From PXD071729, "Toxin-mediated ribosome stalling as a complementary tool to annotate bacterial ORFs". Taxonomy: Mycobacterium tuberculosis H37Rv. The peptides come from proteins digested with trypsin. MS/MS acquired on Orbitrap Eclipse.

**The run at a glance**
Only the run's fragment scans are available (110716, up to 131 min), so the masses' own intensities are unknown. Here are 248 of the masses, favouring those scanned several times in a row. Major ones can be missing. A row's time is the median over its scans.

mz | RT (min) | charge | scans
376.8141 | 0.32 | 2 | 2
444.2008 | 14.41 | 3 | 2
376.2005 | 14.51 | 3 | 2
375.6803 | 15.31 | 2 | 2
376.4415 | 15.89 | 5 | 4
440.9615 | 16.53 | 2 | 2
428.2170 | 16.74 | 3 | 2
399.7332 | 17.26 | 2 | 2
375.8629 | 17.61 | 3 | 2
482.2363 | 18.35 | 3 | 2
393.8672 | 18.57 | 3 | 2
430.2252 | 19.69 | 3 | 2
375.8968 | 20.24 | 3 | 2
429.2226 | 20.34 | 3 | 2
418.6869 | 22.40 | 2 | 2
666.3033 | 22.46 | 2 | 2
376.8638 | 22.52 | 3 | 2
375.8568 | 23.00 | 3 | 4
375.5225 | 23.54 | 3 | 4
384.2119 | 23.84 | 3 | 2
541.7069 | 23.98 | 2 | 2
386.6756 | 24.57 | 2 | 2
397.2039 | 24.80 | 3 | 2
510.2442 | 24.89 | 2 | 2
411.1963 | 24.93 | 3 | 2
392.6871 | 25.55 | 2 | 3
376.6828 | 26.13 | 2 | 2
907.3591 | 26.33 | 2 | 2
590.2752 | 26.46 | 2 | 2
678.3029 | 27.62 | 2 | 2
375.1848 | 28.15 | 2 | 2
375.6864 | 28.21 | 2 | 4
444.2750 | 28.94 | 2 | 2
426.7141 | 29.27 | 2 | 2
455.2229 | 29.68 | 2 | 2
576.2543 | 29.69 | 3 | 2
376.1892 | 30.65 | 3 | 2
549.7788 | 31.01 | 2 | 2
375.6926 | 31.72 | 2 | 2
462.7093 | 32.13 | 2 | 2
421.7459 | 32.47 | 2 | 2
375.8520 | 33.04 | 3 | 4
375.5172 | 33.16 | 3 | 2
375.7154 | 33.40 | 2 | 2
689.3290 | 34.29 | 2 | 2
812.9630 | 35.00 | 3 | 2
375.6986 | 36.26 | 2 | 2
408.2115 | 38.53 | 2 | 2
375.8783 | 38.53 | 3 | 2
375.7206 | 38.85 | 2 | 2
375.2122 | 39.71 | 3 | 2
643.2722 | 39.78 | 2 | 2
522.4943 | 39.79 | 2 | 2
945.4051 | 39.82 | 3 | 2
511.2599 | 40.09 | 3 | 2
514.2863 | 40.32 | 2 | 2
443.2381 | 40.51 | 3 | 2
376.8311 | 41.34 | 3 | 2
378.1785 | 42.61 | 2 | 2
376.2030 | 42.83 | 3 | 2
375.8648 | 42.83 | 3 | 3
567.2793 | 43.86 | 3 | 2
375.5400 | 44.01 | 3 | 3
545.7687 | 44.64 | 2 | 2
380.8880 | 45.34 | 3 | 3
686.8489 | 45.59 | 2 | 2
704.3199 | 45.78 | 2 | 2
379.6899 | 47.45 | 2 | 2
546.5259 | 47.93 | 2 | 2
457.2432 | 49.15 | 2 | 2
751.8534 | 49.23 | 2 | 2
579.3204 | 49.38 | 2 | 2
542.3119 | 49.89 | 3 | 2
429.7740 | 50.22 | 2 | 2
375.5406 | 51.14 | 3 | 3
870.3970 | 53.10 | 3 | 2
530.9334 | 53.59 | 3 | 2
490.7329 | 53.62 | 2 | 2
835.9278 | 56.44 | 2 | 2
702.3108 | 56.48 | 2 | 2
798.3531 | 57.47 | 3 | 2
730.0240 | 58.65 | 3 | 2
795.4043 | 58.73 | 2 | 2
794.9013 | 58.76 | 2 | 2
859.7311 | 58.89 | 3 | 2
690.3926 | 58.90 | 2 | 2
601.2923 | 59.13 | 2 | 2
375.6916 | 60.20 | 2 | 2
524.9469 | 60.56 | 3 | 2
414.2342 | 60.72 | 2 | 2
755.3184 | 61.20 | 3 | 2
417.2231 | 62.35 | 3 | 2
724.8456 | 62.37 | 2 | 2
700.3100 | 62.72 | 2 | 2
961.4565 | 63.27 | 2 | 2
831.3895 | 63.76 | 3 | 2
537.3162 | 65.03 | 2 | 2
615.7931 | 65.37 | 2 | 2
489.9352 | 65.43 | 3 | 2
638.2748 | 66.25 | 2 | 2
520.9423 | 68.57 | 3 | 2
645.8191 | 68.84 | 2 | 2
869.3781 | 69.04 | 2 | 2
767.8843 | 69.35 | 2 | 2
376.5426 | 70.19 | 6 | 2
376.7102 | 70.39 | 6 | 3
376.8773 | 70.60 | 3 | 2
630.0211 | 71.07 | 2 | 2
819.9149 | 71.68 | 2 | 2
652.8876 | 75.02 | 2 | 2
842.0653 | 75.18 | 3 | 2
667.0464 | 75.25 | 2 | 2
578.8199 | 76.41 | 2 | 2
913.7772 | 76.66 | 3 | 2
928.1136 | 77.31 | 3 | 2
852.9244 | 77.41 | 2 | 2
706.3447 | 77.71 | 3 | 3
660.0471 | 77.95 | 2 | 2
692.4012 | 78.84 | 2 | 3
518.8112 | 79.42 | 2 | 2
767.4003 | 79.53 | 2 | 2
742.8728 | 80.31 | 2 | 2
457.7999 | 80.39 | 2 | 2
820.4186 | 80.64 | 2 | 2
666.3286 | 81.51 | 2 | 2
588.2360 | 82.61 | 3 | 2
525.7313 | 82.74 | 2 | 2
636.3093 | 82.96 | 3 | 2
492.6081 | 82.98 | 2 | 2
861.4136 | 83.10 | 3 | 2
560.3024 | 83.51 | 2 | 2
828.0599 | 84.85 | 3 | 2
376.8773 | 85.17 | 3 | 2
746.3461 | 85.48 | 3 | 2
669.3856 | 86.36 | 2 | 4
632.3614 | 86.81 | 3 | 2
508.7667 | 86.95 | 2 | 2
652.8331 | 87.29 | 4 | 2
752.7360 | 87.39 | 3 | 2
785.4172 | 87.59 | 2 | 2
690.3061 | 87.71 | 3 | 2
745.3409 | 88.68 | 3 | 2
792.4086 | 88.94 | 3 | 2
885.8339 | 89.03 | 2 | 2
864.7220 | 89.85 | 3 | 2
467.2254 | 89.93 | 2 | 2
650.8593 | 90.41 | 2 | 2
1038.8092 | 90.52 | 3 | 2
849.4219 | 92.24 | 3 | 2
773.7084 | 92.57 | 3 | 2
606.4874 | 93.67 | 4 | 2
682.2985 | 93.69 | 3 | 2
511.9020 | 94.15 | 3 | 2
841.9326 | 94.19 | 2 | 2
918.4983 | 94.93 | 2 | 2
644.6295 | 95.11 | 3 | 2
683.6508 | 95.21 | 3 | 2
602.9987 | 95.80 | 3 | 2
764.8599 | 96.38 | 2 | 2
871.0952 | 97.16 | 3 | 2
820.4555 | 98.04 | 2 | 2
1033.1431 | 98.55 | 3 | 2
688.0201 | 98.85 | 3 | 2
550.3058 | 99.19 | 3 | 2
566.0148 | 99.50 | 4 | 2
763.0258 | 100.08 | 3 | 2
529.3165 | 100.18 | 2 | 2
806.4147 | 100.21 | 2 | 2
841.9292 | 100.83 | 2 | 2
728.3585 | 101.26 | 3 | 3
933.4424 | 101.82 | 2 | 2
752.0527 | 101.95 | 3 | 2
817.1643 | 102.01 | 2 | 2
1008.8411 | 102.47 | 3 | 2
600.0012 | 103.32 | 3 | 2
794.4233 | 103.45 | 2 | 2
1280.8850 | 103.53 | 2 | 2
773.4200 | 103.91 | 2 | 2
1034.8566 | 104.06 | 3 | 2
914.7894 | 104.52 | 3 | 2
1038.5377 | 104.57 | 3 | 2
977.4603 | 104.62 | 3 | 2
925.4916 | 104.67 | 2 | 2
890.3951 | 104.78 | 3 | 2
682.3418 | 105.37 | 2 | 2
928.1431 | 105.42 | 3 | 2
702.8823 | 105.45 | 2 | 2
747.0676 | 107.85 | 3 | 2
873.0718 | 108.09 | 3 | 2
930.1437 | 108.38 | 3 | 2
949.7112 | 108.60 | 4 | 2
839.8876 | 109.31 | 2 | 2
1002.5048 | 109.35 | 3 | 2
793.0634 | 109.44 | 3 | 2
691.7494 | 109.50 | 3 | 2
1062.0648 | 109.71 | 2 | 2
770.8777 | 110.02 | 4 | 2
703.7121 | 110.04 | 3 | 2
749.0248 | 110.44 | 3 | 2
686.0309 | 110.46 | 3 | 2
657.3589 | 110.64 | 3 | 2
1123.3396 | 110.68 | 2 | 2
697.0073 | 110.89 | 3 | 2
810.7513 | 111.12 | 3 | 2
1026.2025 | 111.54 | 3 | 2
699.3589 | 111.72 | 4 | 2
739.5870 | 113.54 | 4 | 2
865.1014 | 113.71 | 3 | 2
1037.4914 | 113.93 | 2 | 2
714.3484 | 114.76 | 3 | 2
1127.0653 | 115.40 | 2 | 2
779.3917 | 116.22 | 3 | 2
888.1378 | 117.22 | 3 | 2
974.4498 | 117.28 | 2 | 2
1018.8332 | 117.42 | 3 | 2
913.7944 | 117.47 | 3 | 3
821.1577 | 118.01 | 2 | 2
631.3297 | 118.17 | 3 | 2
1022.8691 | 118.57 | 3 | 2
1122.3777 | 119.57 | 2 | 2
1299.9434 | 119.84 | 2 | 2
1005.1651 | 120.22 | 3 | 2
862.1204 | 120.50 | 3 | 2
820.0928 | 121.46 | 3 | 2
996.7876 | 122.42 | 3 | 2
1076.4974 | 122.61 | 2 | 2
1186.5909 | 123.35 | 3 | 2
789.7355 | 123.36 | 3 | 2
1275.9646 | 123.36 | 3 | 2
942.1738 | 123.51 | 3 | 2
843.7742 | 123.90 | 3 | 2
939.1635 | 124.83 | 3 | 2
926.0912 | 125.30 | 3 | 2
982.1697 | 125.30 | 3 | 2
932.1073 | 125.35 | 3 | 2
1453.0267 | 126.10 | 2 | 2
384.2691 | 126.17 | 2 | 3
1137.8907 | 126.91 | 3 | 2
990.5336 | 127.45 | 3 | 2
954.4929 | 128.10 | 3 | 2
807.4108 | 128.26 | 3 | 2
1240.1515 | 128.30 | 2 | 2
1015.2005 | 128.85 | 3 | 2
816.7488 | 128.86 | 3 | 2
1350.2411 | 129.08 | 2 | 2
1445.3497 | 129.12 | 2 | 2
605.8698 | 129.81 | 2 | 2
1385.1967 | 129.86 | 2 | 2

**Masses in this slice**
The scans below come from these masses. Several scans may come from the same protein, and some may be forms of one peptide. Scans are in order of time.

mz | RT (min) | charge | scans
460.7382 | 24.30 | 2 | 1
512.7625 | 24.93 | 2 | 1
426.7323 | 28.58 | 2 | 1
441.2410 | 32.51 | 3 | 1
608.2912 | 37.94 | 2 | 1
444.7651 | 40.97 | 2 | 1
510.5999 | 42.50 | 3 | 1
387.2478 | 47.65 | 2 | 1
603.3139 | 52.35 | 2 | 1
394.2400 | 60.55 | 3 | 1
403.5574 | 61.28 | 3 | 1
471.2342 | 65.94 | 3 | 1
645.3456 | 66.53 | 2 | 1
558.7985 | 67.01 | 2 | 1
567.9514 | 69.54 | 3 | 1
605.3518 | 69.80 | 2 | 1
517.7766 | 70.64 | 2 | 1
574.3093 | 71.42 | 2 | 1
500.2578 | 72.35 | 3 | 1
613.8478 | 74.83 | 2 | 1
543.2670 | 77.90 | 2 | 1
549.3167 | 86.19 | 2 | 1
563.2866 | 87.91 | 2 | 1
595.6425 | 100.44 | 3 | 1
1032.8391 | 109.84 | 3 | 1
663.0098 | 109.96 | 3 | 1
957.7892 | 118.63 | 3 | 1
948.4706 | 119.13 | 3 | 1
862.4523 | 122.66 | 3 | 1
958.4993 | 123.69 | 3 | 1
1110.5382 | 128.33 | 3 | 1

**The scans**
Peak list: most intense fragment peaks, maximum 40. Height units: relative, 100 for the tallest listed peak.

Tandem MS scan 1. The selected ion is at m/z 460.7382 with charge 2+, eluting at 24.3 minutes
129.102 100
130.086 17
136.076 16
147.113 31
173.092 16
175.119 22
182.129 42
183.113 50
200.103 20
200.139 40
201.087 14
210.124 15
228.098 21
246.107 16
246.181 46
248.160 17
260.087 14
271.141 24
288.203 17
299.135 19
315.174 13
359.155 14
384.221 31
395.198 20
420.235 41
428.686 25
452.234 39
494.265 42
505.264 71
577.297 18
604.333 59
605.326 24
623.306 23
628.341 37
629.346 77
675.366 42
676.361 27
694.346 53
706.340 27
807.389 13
Annotated peaks: 129.10 y1-H2O; 130.09 y1-NH3; 147.11 y1; 228.10 b3-H2O; 246.11 b3; 246.18 y2; 260.09 internal SGD; 299.14 b4-H2O; 359.16 internal VSGD; 505.26 y5; 604.33 y6; 675.37 y7
Best match: SGTAVSGDVK
Confidence: confident, 99%
Other candidates: n/a
Likely also present: QVAEVM[Oxidation]TK, charge 2, m/z 461.24; its peaks: 248.16 y2; 395.20 y3; 494.27 y4; 623.31 y5; 694.35 y6

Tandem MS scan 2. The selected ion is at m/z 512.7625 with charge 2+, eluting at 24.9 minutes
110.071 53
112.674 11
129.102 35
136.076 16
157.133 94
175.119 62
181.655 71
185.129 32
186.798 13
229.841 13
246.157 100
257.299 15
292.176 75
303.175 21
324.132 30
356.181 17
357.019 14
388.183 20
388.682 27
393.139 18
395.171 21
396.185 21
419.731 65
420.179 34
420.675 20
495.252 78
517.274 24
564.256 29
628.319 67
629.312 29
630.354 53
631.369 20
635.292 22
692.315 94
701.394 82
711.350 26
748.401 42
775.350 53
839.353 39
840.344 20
Annotated peaks: 110.07 imm(H); 175.12 y1; 246.16 y2; 324.13 b3; 395.17 b4; 630.35 y6; 701.39 y7
Best match: HEGAGVDIAR
Confidence: probable, 90%
Other candidates: n/a

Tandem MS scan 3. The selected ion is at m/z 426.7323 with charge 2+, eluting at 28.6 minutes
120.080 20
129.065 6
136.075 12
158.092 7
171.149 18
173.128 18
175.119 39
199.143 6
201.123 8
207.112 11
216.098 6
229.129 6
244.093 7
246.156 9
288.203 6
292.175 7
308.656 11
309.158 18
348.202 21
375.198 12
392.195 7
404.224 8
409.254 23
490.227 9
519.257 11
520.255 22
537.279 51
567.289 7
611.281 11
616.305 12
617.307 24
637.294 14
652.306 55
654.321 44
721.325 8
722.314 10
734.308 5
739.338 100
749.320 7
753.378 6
Annotated peaks: 136.08 imm(Y); 158.09 y1-NH3; 171.15 a2; 175.12 y1; 199.14 b2; 404.22 y4; 567.29 y5; 637.29 y6-NH3; 654.32 y6; 753.38 y7
Best match: VVSYGATR
Confidence: confident, 98%
Other candidates: n/a

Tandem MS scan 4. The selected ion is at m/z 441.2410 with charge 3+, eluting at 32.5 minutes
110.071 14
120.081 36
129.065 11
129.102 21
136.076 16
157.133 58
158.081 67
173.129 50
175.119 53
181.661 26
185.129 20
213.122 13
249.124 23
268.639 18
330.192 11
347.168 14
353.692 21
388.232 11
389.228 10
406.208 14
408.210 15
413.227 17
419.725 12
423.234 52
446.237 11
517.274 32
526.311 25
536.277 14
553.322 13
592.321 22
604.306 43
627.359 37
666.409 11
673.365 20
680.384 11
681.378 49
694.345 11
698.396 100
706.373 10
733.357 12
Annotated peaks: 110.07 imm(H); 175.12 y1; 268.64 b4^2; 347.17 y3; 353.69 b6^2; 408.21 b3; 446.24 y4; 517.27 y5; 673.37 y7; 706.37 b6
Best match: NRHQLGVAVGDR
Confidence: confident, 99%
Other candidates: n/a
Likely also present: AIATLTHR, charge 2, m/z 441.76; its peaks: 185.13 b2; 413.23 y3; 526.31 y4; 627.36 y5; 698.40 y6

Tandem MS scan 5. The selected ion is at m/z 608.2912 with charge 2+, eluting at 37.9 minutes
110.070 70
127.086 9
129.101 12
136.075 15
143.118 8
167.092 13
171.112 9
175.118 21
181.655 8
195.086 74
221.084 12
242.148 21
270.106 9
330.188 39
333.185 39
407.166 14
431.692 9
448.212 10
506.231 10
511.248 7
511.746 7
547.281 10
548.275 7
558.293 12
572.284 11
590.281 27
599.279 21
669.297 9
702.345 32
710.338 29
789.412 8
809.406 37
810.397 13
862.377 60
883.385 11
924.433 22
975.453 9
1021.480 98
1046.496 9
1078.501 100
Annotated peaks: 110.07 imm(H); 136.08 imm(Y); 167.09 a2; 175.12 y1; 195.09 b2; 270.11 internal GPD; 333.19 y3; 407.17 b4; 448.21 y4; 506.23 b5; 511.25 y9^2; 511.75 y9^2 13C; 547.28 y5; 599.28 parent-H2O^2; 669.30 b6; 710.34 y6; 809.41 y7; 883.39 b8; 924.43 y8; 1021.48 y9; 1078.50 y10
Best match: HGPDVYVDSAR
Confidence: confident, 99%
Other candidates: n/a

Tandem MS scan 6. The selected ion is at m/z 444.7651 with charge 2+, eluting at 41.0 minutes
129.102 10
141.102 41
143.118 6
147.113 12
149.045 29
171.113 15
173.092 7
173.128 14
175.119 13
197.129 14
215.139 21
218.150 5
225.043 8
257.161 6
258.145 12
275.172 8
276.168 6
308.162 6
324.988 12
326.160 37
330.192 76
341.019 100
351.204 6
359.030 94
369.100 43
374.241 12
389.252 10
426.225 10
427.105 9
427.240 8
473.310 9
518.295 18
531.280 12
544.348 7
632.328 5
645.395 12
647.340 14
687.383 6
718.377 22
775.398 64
Annotated peaks: 129.10 y1-H2O; 147.11 y1; 215.14 a2; 374.24 y3; 544.35 y5; 645.40 y6
Best match: ELTIGQVK with an M+1 precursor
Confidence: possible, 50%
Other candidates: ELTIGVQK with an M+1 precursor, unlikely, 20%; anything else, unlikely, 30%
The order of two neighbouring residues is in doubt.

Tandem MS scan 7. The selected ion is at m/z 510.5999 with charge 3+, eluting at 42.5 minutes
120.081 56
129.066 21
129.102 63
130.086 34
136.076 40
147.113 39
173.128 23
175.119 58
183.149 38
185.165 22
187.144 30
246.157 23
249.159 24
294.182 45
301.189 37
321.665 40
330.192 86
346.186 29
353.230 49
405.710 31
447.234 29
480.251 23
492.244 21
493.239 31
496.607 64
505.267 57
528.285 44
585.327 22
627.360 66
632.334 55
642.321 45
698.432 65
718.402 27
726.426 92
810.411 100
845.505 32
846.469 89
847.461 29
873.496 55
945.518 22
Annotated peaks: 129.10 y1-H2O; 130.09 y1-NH3; 147.11 y1; 718.40 y6; 846.47 y8; 945.52 y9
Best match: GQEAAQVGAAAC[Carbamidomethyl]LRK
Confidence: probable, 90%
Other candidates: n/a

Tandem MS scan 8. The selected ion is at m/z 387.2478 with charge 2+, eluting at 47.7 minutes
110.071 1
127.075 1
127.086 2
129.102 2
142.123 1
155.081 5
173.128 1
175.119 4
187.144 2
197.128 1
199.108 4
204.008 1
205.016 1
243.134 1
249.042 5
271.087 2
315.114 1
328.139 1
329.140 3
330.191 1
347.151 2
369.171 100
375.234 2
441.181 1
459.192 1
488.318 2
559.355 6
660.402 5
Annotated peaks: 175.12 y1; 187.14 a2; 197.13 b2-H2O; 375.23 y3; 488.32 y4; 559.36 y5; 660.40 y6
Best match: ITAITVR
Confidence: probable, 90%
Other candidates: n/a

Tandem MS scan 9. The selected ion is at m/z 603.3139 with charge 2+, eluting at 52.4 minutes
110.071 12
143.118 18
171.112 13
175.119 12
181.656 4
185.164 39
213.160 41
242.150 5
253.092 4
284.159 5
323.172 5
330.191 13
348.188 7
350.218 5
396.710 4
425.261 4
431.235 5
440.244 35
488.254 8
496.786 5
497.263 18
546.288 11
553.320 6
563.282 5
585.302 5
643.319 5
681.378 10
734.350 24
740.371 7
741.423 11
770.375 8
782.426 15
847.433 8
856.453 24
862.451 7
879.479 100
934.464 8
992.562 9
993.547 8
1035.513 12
Annotated peaks: 143.12 a2; 171.11 b2; 348.19 y4; 546.29 y6; 585.30 b6-H2O; 734.35 y8; 847.43 y9; 934.46 y10; 1035.51 y11
Best match: AVTSLMGPTGSGK
Confidence: confident, 99%
Other candidates: n/a
Likely also present: VLIPTQQHIR, charge 2, m/z 602.86; its peaks: 175.12 y1; 213.16 b2; 425.26 y3; 553.32 y4; 681.38 y5; 782.43 y6; 879.48 y7; 992.56 y8

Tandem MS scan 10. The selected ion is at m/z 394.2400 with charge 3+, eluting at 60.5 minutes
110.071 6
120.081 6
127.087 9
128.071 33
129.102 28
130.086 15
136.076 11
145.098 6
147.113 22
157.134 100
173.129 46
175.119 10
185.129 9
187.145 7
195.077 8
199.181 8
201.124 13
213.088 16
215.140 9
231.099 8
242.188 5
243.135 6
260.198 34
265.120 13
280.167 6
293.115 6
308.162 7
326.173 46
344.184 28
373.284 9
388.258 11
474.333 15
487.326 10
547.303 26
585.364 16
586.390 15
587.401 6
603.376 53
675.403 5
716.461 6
Annotated peaks: 110.07 imm(H); 129.10 y1-H2O; 130.09 y1-NH3; 147.11 y1; 187.15 a2; 215.14 b2
Best match: ITVLLGHSGVGK
Confidence: possible, 60%
Other candidates: anything else, possible, 40%

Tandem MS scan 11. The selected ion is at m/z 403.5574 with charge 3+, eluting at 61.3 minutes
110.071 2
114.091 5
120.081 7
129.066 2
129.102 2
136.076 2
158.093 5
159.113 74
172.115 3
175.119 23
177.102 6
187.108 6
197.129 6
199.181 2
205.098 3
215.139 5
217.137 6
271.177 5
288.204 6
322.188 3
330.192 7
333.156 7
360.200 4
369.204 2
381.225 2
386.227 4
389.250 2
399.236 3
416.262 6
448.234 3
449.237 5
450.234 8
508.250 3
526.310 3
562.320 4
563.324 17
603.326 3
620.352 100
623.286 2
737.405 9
Annotated peaks: 110.07 imm(H); 158.09 y1-NH3; 175.12 y1; 217.14 a2; 360.20 y6-H2O^2; 369.20 y6^2; 389.25 y3; 526.31 y4; 737.41 y6
Best match: MLLNPNHLTR
Confidence: probable, 90%
Other candidates: n/a

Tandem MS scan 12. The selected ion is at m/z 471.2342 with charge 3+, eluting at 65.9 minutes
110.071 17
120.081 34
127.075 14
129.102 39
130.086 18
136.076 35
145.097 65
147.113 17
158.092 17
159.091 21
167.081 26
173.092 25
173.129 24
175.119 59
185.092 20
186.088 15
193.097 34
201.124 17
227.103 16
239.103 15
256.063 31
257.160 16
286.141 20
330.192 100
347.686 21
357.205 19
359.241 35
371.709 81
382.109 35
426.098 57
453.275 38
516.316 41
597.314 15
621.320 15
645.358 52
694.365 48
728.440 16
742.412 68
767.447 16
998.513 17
Annotated peaks: 110.07 imm(H); 158.09 y1-NH3; 175.12 y1; 347.69 b7^2; 694.37 b7
Best match: AAKHQASQPGC[Carbamidomethyl]TR
Confidence: unlikely, 35%
Other candidates: anything else, likely, 65%

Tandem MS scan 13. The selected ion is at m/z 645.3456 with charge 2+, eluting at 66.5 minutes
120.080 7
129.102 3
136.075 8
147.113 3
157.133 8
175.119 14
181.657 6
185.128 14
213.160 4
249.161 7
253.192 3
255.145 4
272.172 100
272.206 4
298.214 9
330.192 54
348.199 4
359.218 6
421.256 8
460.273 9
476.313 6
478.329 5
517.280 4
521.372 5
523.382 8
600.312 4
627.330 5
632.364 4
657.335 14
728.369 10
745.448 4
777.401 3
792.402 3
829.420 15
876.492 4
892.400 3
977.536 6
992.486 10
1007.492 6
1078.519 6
Annotated peaks: 136.08 imm(Y); 157.13 a2; 175.12 y1; 185.13 b2; 255.15 y2-NH3; 272.17 y2; 298.21 b3; 600.31 y6; 657.34 y7; 728.37 y8; 829.42 y9; 992.49 y10
Best match: LALYTAGGGVDPR
Confidence: confident, 99%
Other candidates: n/a

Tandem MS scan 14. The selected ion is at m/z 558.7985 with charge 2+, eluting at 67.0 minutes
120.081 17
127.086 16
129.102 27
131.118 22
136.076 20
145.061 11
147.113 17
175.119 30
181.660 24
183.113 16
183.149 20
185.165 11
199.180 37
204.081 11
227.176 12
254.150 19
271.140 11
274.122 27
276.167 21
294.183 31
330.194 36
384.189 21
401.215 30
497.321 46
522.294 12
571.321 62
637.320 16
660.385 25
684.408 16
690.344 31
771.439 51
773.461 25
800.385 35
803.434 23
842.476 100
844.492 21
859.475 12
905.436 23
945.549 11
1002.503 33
Annotated peaks: 175.12 y1; 274.12 b2; 384.19 y3-NH3; 401.22 y3; 571.32 y5; 684.41 y6; 771.44 y7; 842.48 y8; 1002.50 y9
Best match: IC[Carbamidomethyl]ASLGLPER with an M+1 precursor
Confidence: probable, 90%
Other candidates: n/a

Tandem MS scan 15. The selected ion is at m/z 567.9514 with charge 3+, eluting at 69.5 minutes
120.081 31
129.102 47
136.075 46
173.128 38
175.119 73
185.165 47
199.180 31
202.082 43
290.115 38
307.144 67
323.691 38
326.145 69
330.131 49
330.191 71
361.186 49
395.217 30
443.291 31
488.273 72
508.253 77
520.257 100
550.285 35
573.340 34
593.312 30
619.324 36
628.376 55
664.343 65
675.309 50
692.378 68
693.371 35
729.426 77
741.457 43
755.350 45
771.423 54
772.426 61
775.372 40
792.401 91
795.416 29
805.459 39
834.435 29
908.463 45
Annotated peaks: 120.08 imm(F); 129.10 y1-H2O; 290.12 y2-NH3; 307.14 y2; 520.26 y4; 619.32 y5; 755.35 b8
Best match: GAEAFHAALNTVNVC[Carbamidomethyl]K
Confidence: probable, 90%
Other candidates: n/a

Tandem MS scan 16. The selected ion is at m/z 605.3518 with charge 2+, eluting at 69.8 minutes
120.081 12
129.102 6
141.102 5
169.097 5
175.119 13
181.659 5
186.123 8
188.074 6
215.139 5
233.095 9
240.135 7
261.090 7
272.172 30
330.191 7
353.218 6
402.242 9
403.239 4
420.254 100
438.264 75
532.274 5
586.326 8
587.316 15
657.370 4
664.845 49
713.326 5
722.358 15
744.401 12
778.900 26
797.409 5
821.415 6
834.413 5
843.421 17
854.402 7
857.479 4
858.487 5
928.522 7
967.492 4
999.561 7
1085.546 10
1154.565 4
Annotated peaks: 175.12 y1; 353.22 b4; 402.24 y3; 586.33 y5; 657.37 y6; 744.40 y7; 857.48 y8; 858.49 y8 13C; 928.52 y9; 999.56 y10
Best match: IPAALSAPSLNR
Confidence: probable, 90%
Other candidates: n/a

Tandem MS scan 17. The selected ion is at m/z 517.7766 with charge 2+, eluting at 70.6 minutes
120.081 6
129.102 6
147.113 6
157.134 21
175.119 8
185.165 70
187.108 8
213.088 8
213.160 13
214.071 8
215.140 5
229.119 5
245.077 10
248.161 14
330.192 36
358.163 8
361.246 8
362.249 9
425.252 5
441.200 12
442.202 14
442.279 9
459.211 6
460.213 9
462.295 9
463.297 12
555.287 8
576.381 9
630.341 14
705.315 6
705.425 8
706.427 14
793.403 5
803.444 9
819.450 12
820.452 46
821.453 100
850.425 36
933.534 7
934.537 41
Annotated peaks: 157.13 a2; 175.12 y1; 425.25 y4-NH3; 442.28 y4; 630.34 y6; 793.40 y7; 850.43 y8
Best match: AIGYGMPGIR
Confidence: confident, 99%
Other candidates: n/a

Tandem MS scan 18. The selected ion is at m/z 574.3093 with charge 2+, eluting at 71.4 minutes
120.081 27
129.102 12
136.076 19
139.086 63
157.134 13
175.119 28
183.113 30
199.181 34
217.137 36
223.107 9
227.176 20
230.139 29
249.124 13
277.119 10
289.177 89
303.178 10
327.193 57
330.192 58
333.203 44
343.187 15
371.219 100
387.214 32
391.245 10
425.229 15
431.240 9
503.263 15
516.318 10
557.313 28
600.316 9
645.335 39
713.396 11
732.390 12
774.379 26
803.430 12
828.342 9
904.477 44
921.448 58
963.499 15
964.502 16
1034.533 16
Annotated peaks: 120.08 imm(F); 175.12 y1; 199.18 a2; 227.18 b2; 303.18 y3; 503.26 y5; 645.34 y7; 774.38 y8; 921.45 y9; 1034.53 y10
Best match: ILFEAAAEAGR
Confidence: confident, 99%
Other candidates: n/a

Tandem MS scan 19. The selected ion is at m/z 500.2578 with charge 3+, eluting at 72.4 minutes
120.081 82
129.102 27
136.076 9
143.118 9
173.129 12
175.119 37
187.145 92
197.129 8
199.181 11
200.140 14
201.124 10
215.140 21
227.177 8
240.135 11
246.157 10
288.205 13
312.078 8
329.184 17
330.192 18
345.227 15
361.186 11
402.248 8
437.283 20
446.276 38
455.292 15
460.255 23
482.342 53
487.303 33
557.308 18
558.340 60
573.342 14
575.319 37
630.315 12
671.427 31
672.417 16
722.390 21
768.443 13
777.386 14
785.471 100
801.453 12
Annotated peaks: 120.08 imm(F); 129.10 a2; 175.12 y1; 246.16 y2; 345.23 y3; 446.28 y4; 557.31 y5-H2O; 575.32 y5; 630.32 b6; 722.39 y6; 777.39 b7
Best match: GVEKDTFFETVAR
Confidence: confident, 99%
Other candidates: n/a
Likely also present: TLNLAAQLR, charge 2, m/z 500.30; its peaks: 215.14 b2; 288.21 y2; 329.18 b3; 487.30 y4; 558.34 y5; 671.43 y6; 785.47 y7

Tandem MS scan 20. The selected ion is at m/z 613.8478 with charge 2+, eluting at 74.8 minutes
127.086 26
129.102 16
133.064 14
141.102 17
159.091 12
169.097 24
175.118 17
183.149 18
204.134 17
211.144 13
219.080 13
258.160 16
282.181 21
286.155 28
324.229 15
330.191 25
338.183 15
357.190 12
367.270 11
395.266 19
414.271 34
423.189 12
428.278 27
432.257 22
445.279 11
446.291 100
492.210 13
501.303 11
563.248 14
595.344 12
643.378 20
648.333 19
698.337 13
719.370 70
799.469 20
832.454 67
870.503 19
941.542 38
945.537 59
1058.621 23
Annotated peaks: 129.10 y1-H2O; 159.09 imm(W); 204.13 y2; 258.16 a2; 286.16 b2; 357.19 b3; 414.27 y4; 501.30 y5; 643.38 y7; 799.47 y9; 870.50 y10; 941.54 y11
Best match: VWAAGVAASPLGK
Confidence: confident, 99%
Other candidates: n/a

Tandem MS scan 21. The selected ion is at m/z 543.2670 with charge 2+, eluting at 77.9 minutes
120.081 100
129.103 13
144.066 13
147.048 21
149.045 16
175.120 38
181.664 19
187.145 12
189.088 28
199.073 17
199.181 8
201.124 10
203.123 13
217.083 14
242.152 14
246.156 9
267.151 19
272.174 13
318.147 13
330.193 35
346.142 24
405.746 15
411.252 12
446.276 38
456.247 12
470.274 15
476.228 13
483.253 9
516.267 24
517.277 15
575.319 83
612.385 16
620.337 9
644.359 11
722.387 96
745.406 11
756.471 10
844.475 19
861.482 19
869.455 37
Against scan 19, this peptide measures about 413.23 Da lighter. Shared peaks include scan 19's y1, y2, y4, y5 and y6. Moved by the same mass: that scan's b6 to 217.08 (b2 here).
Annotated peaks: 120.08 imm(F); 175.12 y1; 189.09 a2; 199.07 b2-H2O; 201.12 internal TV; 217.08 b2; 246.16 y2; 346.14 b3-H2O; 446.28 y4; 575.32 y5; 722.39 y6; 869.46 y7
Best match: DTFFETVAR
Confidence: confident, 99%
Other candidates: n/a

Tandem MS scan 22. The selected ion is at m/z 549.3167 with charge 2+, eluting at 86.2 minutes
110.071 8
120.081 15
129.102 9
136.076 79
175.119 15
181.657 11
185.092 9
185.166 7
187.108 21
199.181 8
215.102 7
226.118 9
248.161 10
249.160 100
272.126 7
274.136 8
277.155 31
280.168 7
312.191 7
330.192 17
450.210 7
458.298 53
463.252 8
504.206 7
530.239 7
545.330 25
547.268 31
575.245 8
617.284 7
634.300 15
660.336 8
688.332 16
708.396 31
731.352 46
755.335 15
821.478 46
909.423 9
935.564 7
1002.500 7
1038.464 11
Annotated peaks: 129.10 y1-H2O; 136.08 imm(Y); 185.09 internal SP; 248.16 y2; 249.16 a2; 277.16 b2; 312.19 internal PLT; 458.30 y4; 545.33 y5; 708.40 y6; 821.48 y7
Best match: YLLYSPLTK
Confidence: confident, 99%
Other candidates: n/a
Likely also present: APYENLMVPSPSMGR, charge 3, m/z 550.27; its peaks: 175.12 y1; 547.27 y5; 575.25 b5; 634.30 y6; 688.33 b6; 731.35 y7

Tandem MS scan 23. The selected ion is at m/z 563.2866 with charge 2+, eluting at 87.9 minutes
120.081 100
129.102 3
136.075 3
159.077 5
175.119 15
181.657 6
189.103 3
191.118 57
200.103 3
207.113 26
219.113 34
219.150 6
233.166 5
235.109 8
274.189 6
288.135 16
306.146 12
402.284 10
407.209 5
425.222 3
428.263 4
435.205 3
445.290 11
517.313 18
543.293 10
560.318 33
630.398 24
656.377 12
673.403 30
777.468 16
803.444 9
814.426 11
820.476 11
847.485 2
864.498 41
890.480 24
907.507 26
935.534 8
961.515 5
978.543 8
Annotated peaks: no assignments
Best match: unidentified

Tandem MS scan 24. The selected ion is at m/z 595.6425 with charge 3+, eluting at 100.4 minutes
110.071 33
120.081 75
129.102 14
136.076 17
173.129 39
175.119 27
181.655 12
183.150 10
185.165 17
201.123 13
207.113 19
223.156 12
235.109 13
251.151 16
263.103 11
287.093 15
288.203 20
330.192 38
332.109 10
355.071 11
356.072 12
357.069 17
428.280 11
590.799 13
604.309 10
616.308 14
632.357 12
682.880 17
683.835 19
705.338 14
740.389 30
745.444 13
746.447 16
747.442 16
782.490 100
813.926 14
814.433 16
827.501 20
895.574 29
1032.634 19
Annotated peaks: 110.07 imm(H); 120.08 imm(F); 175.12 y1; 207.11 internal SF-CO; 223.16 internal HL-CO; 235.11 internal SF; 251.15 internal HL; 263.10 internal FD; 288.20 y2; 632.36 y11^2; 682.88 y12^2; 740.39 y13^2; 782.49 y7; 813.93 y14^2; 814.43 y14^2 13C; 895.57 y8; 1032.63 y9
Best match: ASFDTC[Carbamidomethyl]AHLPNVALLR
Confidence: confident, 99%
Other candidates: n/a

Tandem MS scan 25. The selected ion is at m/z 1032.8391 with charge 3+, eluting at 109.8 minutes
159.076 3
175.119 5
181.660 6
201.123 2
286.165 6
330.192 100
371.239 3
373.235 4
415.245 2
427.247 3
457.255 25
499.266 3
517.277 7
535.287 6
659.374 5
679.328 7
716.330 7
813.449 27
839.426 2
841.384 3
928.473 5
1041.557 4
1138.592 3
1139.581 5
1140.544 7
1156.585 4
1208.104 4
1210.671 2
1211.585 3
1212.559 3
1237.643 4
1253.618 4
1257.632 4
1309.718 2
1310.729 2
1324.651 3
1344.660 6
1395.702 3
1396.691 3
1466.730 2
Annotated peaks: 175.12 y1; 813.45 y7; 839.43 b8; 928.47 y8; 1041.56 y9; 1156.59 y10; 1253.62 b11; 1257.63 y11; 1324.65 b12; 1344.66 y12; 1395.70 b13; 1466.73 b14
Best match: TTDVLTHAWDLAAATGQSTDLDPELAVER
Confidence: probable, 90%
Other candidates: n/a

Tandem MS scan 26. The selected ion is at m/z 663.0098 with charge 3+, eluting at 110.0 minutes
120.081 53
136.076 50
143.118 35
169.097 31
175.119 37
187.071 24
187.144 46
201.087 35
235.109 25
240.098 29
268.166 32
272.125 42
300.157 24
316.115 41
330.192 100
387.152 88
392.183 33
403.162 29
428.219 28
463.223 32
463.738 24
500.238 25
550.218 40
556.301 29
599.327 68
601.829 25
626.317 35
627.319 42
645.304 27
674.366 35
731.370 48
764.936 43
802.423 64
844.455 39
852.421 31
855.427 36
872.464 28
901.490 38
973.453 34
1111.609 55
Annotated peaks: 175.12 y1; 187.14 a2; 316.12 internal DAE; 387.15 internal ADAE; 428.22 internal VQEA; 556.30 y9-H2O^2; 674.37 y5; 802.42 y6; 901.49 y7; 973.45 b10; 1111.61 y9-H2O
Best match: LTGTVADAEDIVQEAWLR
Confidence: probable, 90%
Other candidates: n/a

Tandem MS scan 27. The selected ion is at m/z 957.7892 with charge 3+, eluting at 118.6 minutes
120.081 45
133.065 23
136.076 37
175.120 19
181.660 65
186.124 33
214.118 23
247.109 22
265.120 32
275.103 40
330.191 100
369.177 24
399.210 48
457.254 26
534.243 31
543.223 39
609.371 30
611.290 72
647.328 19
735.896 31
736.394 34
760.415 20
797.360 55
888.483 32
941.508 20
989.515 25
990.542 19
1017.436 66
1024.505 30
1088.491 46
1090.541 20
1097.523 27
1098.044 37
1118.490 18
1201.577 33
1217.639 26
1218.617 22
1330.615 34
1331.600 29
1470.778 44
Annotated peaks: 120.08 imm(F); 136.08 imm(Y); 175.12 y1; 265.12 a2; 275.10 b2-H2O; 399.21 y3; 611.29 y5; 797.36 y7; 1017.44 y9; 1088.49 y10; 1097.52 y20^2; 1201.58 y11; 1330.62 y12
Best match: EYGAGTVFFAGQSLLELAGYGEPDHSR
Confidence: probable, 90%
Other candidates: n/a

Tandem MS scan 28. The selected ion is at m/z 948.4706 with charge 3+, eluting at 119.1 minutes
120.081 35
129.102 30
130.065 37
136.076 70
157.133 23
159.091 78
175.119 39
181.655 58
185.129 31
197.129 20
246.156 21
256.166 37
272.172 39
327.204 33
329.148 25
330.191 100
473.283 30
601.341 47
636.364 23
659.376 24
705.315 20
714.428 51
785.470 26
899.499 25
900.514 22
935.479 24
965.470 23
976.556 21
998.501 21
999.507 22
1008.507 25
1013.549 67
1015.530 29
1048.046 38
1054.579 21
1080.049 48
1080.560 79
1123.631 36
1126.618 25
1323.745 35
Annotated peaks: 120.08 imm(F); 136.08 imm(Y); 175.12 y1; 272.17 y2; 329.15 b4; 636.36 y5; 976.56 y8; 1048.05 y18-CH4SO^2; 1080.05 y18^2; 1080.56 y18^2 13C; 1123.63 y9; 1323.75 y11
Best match: AAADEAGVPDYM[Oxidation]AELSIFQVLLNHPR
Confidence: probable, 90%
Other candidates: n/a

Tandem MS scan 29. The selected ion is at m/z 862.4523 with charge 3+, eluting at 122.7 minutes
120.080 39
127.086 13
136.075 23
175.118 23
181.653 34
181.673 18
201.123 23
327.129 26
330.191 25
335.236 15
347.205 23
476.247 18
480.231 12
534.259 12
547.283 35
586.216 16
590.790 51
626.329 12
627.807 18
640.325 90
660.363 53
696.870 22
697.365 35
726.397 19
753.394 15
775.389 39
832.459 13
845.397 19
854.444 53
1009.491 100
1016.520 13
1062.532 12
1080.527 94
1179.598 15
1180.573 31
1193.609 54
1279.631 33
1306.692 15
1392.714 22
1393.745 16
Annotated peaks: 120.08 imm(F); 175.12 y1; 327.13 internal PDN; 347.21 y3; 476.25 b5; 547.28 y5; 590.79 b11^2; 640.33 b12^2; 660.36 y6; 696.87 b13^2; 697.37 b13^2 13C; 726.40 b7; 775.39 y7; 845.40 y8-NH3; 854.44 b8; 1009.49 y9; 1062.53 y10-H2O; 1080.53 y10; 1180.57 b11; 1193.61 y11; 1279.63 b12; 1306.69 y12; 1392.71 b13
Best match: SFGLAHIQPDNVLLAFSDLAEATR
Confidence: confident, 99%
Other candidates: n/a

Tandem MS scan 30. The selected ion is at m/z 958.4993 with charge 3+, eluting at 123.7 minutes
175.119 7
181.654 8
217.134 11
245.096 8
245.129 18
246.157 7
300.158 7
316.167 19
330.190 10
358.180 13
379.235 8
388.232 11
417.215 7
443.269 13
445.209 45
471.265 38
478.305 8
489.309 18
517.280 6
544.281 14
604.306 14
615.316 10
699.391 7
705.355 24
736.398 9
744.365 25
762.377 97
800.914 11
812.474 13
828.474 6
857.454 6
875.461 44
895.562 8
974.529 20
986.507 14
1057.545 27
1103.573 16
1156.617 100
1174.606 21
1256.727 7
Annotated peaks: 175.12 y1; 217.13 internal PF-CO; 245.13 internal PF; 246.16 y2; 300.16 internal AEV; 316.17 internal PFA; 388.23 y4; 445.21 internal PFAE; 544.28 internal PFAEV; 604.31 y6; 615.32 internal PFAEVA; 705.36 y7; 736.40 b14^2; 744.37 y8-H2O; 762.38 y8; 800.91 b15^2; 857.45 y9-H2O; 875.46 y9; 974.53 y10; 986.51 b9; 1057.55 b10; 1103.57 y11; 1156.62 b11; 1174.61 y12
Best match: VAFVLHDGFAVPFAEVAEVLGTSEAAAR
Confidence: confident, 99%
Other candidates: n/a

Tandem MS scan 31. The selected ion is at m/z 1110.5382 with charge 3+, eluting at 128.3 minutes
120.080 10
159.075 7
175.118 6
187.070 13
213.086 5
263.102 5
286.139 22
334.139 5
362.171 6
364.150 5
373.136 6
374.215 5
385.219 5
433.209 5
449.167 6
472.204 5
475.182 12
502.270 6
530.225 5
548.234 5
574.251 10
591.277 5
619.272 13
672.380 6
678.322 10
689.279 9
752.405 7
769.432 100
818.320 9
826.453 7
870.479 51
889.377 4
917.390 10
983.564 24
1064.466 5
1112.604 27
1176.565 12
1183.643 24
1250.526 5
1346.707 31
Annotated peaks: 120.08 imm(F); 159.08 a2; 175.12 y1; 187.07 b2; 213.09 internal PD; 263.10 internal FD; 286.14 b3; 334.14 internal FDA; 362.17 internal VFD; 364.15 internal YAE; 374.22 y3; 385.22 y7^2; 433.21 b4; 475.18 internal PDFD; 502.27 y4; 530.23 b5-H2O; 548.23 b5; 574.25 internal PDFDV; 591.28 a6; 619.27 b6; 672.38 y6; 689.28 internal PDFDVD; 752.41 y7-NH3; 769.43 y7; 870.48 y8; 983.56 y9; 1112.60 y10; 1183.64 y11; 1346.71 y12
Best match: DAVFDAPDFDVDEVFTTVYAEITPGLQAQR
Confidence: confident, 99%
Other candidates: n/a

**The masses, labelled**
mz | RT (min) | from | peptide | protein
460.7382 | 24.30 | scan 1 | SGTAVSGDVK | lipG
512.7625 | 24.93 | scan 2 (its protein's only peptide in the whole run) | HEGAGVDIAR | Uncharacterized protein (A0A655A8A0) (rests on one peptide)
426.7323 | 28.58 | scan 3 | VVSYGATR | accA2
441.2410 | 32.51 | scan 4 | NRHQLGVAVGDR | mez
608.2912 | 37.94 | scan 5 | HGPDVYVDSAR | accA2
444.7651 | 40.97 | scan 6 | ELTIGQVK with an M+1 precursor (uncertain) | hisF, if the peptide is right
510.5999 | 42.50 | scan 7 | GQEAAQVGAAAC[Carbamidomethyl]LRK | bkdA
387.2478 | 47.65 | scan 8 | ITAITVR | sigJ
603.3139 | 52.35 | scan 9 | AVTSLMGPTGSGK | pstB2
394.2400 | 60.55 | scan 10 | ITVLLGHSGVGK (uncertain) | Ribosome small subunit-dependent GTPase A (O05873), if the peptide is right
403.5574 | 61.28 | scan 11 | MLLNPNHLTR | fadE4
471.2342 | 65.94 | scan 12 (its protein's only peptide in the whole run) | AAKHQASQPGC[Carbamidomethyl]TR (only a guess) | Uncharacterized protein (A0A0T9YP66), if the peptide is right (rests on one peptide)
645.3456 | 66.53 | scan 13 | LALYTAGGGVDPR | mez
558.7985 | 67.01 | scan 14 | IC[Carbamidomethyl]ASLGLPER with an M+1 precursor | Probable macrolide-transport ATP-binding protein ABC transporter (O53164)
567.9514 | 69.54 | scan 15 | GAEAFHAALNTVNVC[Carbamidomethyl]K | fadE4
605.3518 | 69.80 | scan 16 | IPAALSAPSLNR | mez
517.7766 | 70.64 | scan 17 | AIGYGMPGIR | bkdA
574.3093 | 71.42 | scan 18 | ILFEAAAEAGR | Uncharacterized protein (O33181)
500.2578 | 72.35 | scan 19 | GVEKDTFFETVAR | fadE4
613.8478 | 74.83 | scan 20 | VWAAGVAASPLGK | ndhA
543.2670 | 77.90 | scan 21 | DTFFETVAR | fadE4
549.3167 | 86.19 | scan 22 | YLLYSPLTK | fadE4
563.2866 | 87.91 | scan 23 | no label | -
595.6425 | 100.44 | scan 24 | ASFDTC[Carbamidomethyl]AHLPNVALLR | fadE4
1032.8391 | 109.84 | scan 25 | TTDVLTHAWDLAAATGQSTDLDPELAVER | Rv0738
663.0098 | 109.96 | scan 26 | LTGTVADAEDIVQEAWLR | sigJ
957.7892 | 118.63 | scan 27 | EYGAGTVFFAGQSLLELAGYGEPDHSR | Conserved protein (O06412)
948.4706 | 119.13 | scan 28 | AAADEAGVPDYM[Oxidation]AELSIFQVLLNHPR | Conserved protein (O53905)
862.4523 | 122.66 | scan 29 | SFGLAHIQPDNVLLAFSDLAEATR | Ribosome small subunit-dependent GTPase A (O05873)
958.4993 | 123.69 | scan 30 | VAFVLHDGFAVPFAEVAEVLGTSEAAAR | sigJ
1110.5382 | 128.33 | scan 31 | DAVFDAPDFDVDEVFTTVYAEITPGLQAQR | bkdA

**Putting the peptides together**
- Scans 3 and 5: 2 peptides of Biotin-dependent 3-methylcrotonyl-coenzyme A carboxylase alpha1 subunit (accA2, P71538). These scans cover residues 392-399 and 556-566 of its 667 residues.
- Scans 4, 13 and 16: 3 peptides of Putative malate oxidoreductase [NAD] (mez, P9WK25). These scans cover residues 9-20, 170-182 and 352-363 of its 548 residues.
- Scans 7, 17 and 31: 3 peptides of 3-methyl-2-oxobutanoate dehydrogenase subunit alpha (bkdA, P9WIS3). These scans cover residues 78-92, 221-230 and 327-356 of its 367 residues.
- Scans 8, 26 and 30: 3 peptides of ECF RNA polymerase sigma factor SigJ (sigJ, L0TCG5). These scans cover residues 20-37, 119-146 and 269-275 of its 312 residues.
- Scans 11, 15, 19, 21, 22 and 24: 6 peptides of Probable acyl-CoA dehydrogenase FadE4 (fadE4, P96414). These scans cover residues 1-10, 234-249, 322-330, 352-364 and 432-447 of its 568 residues.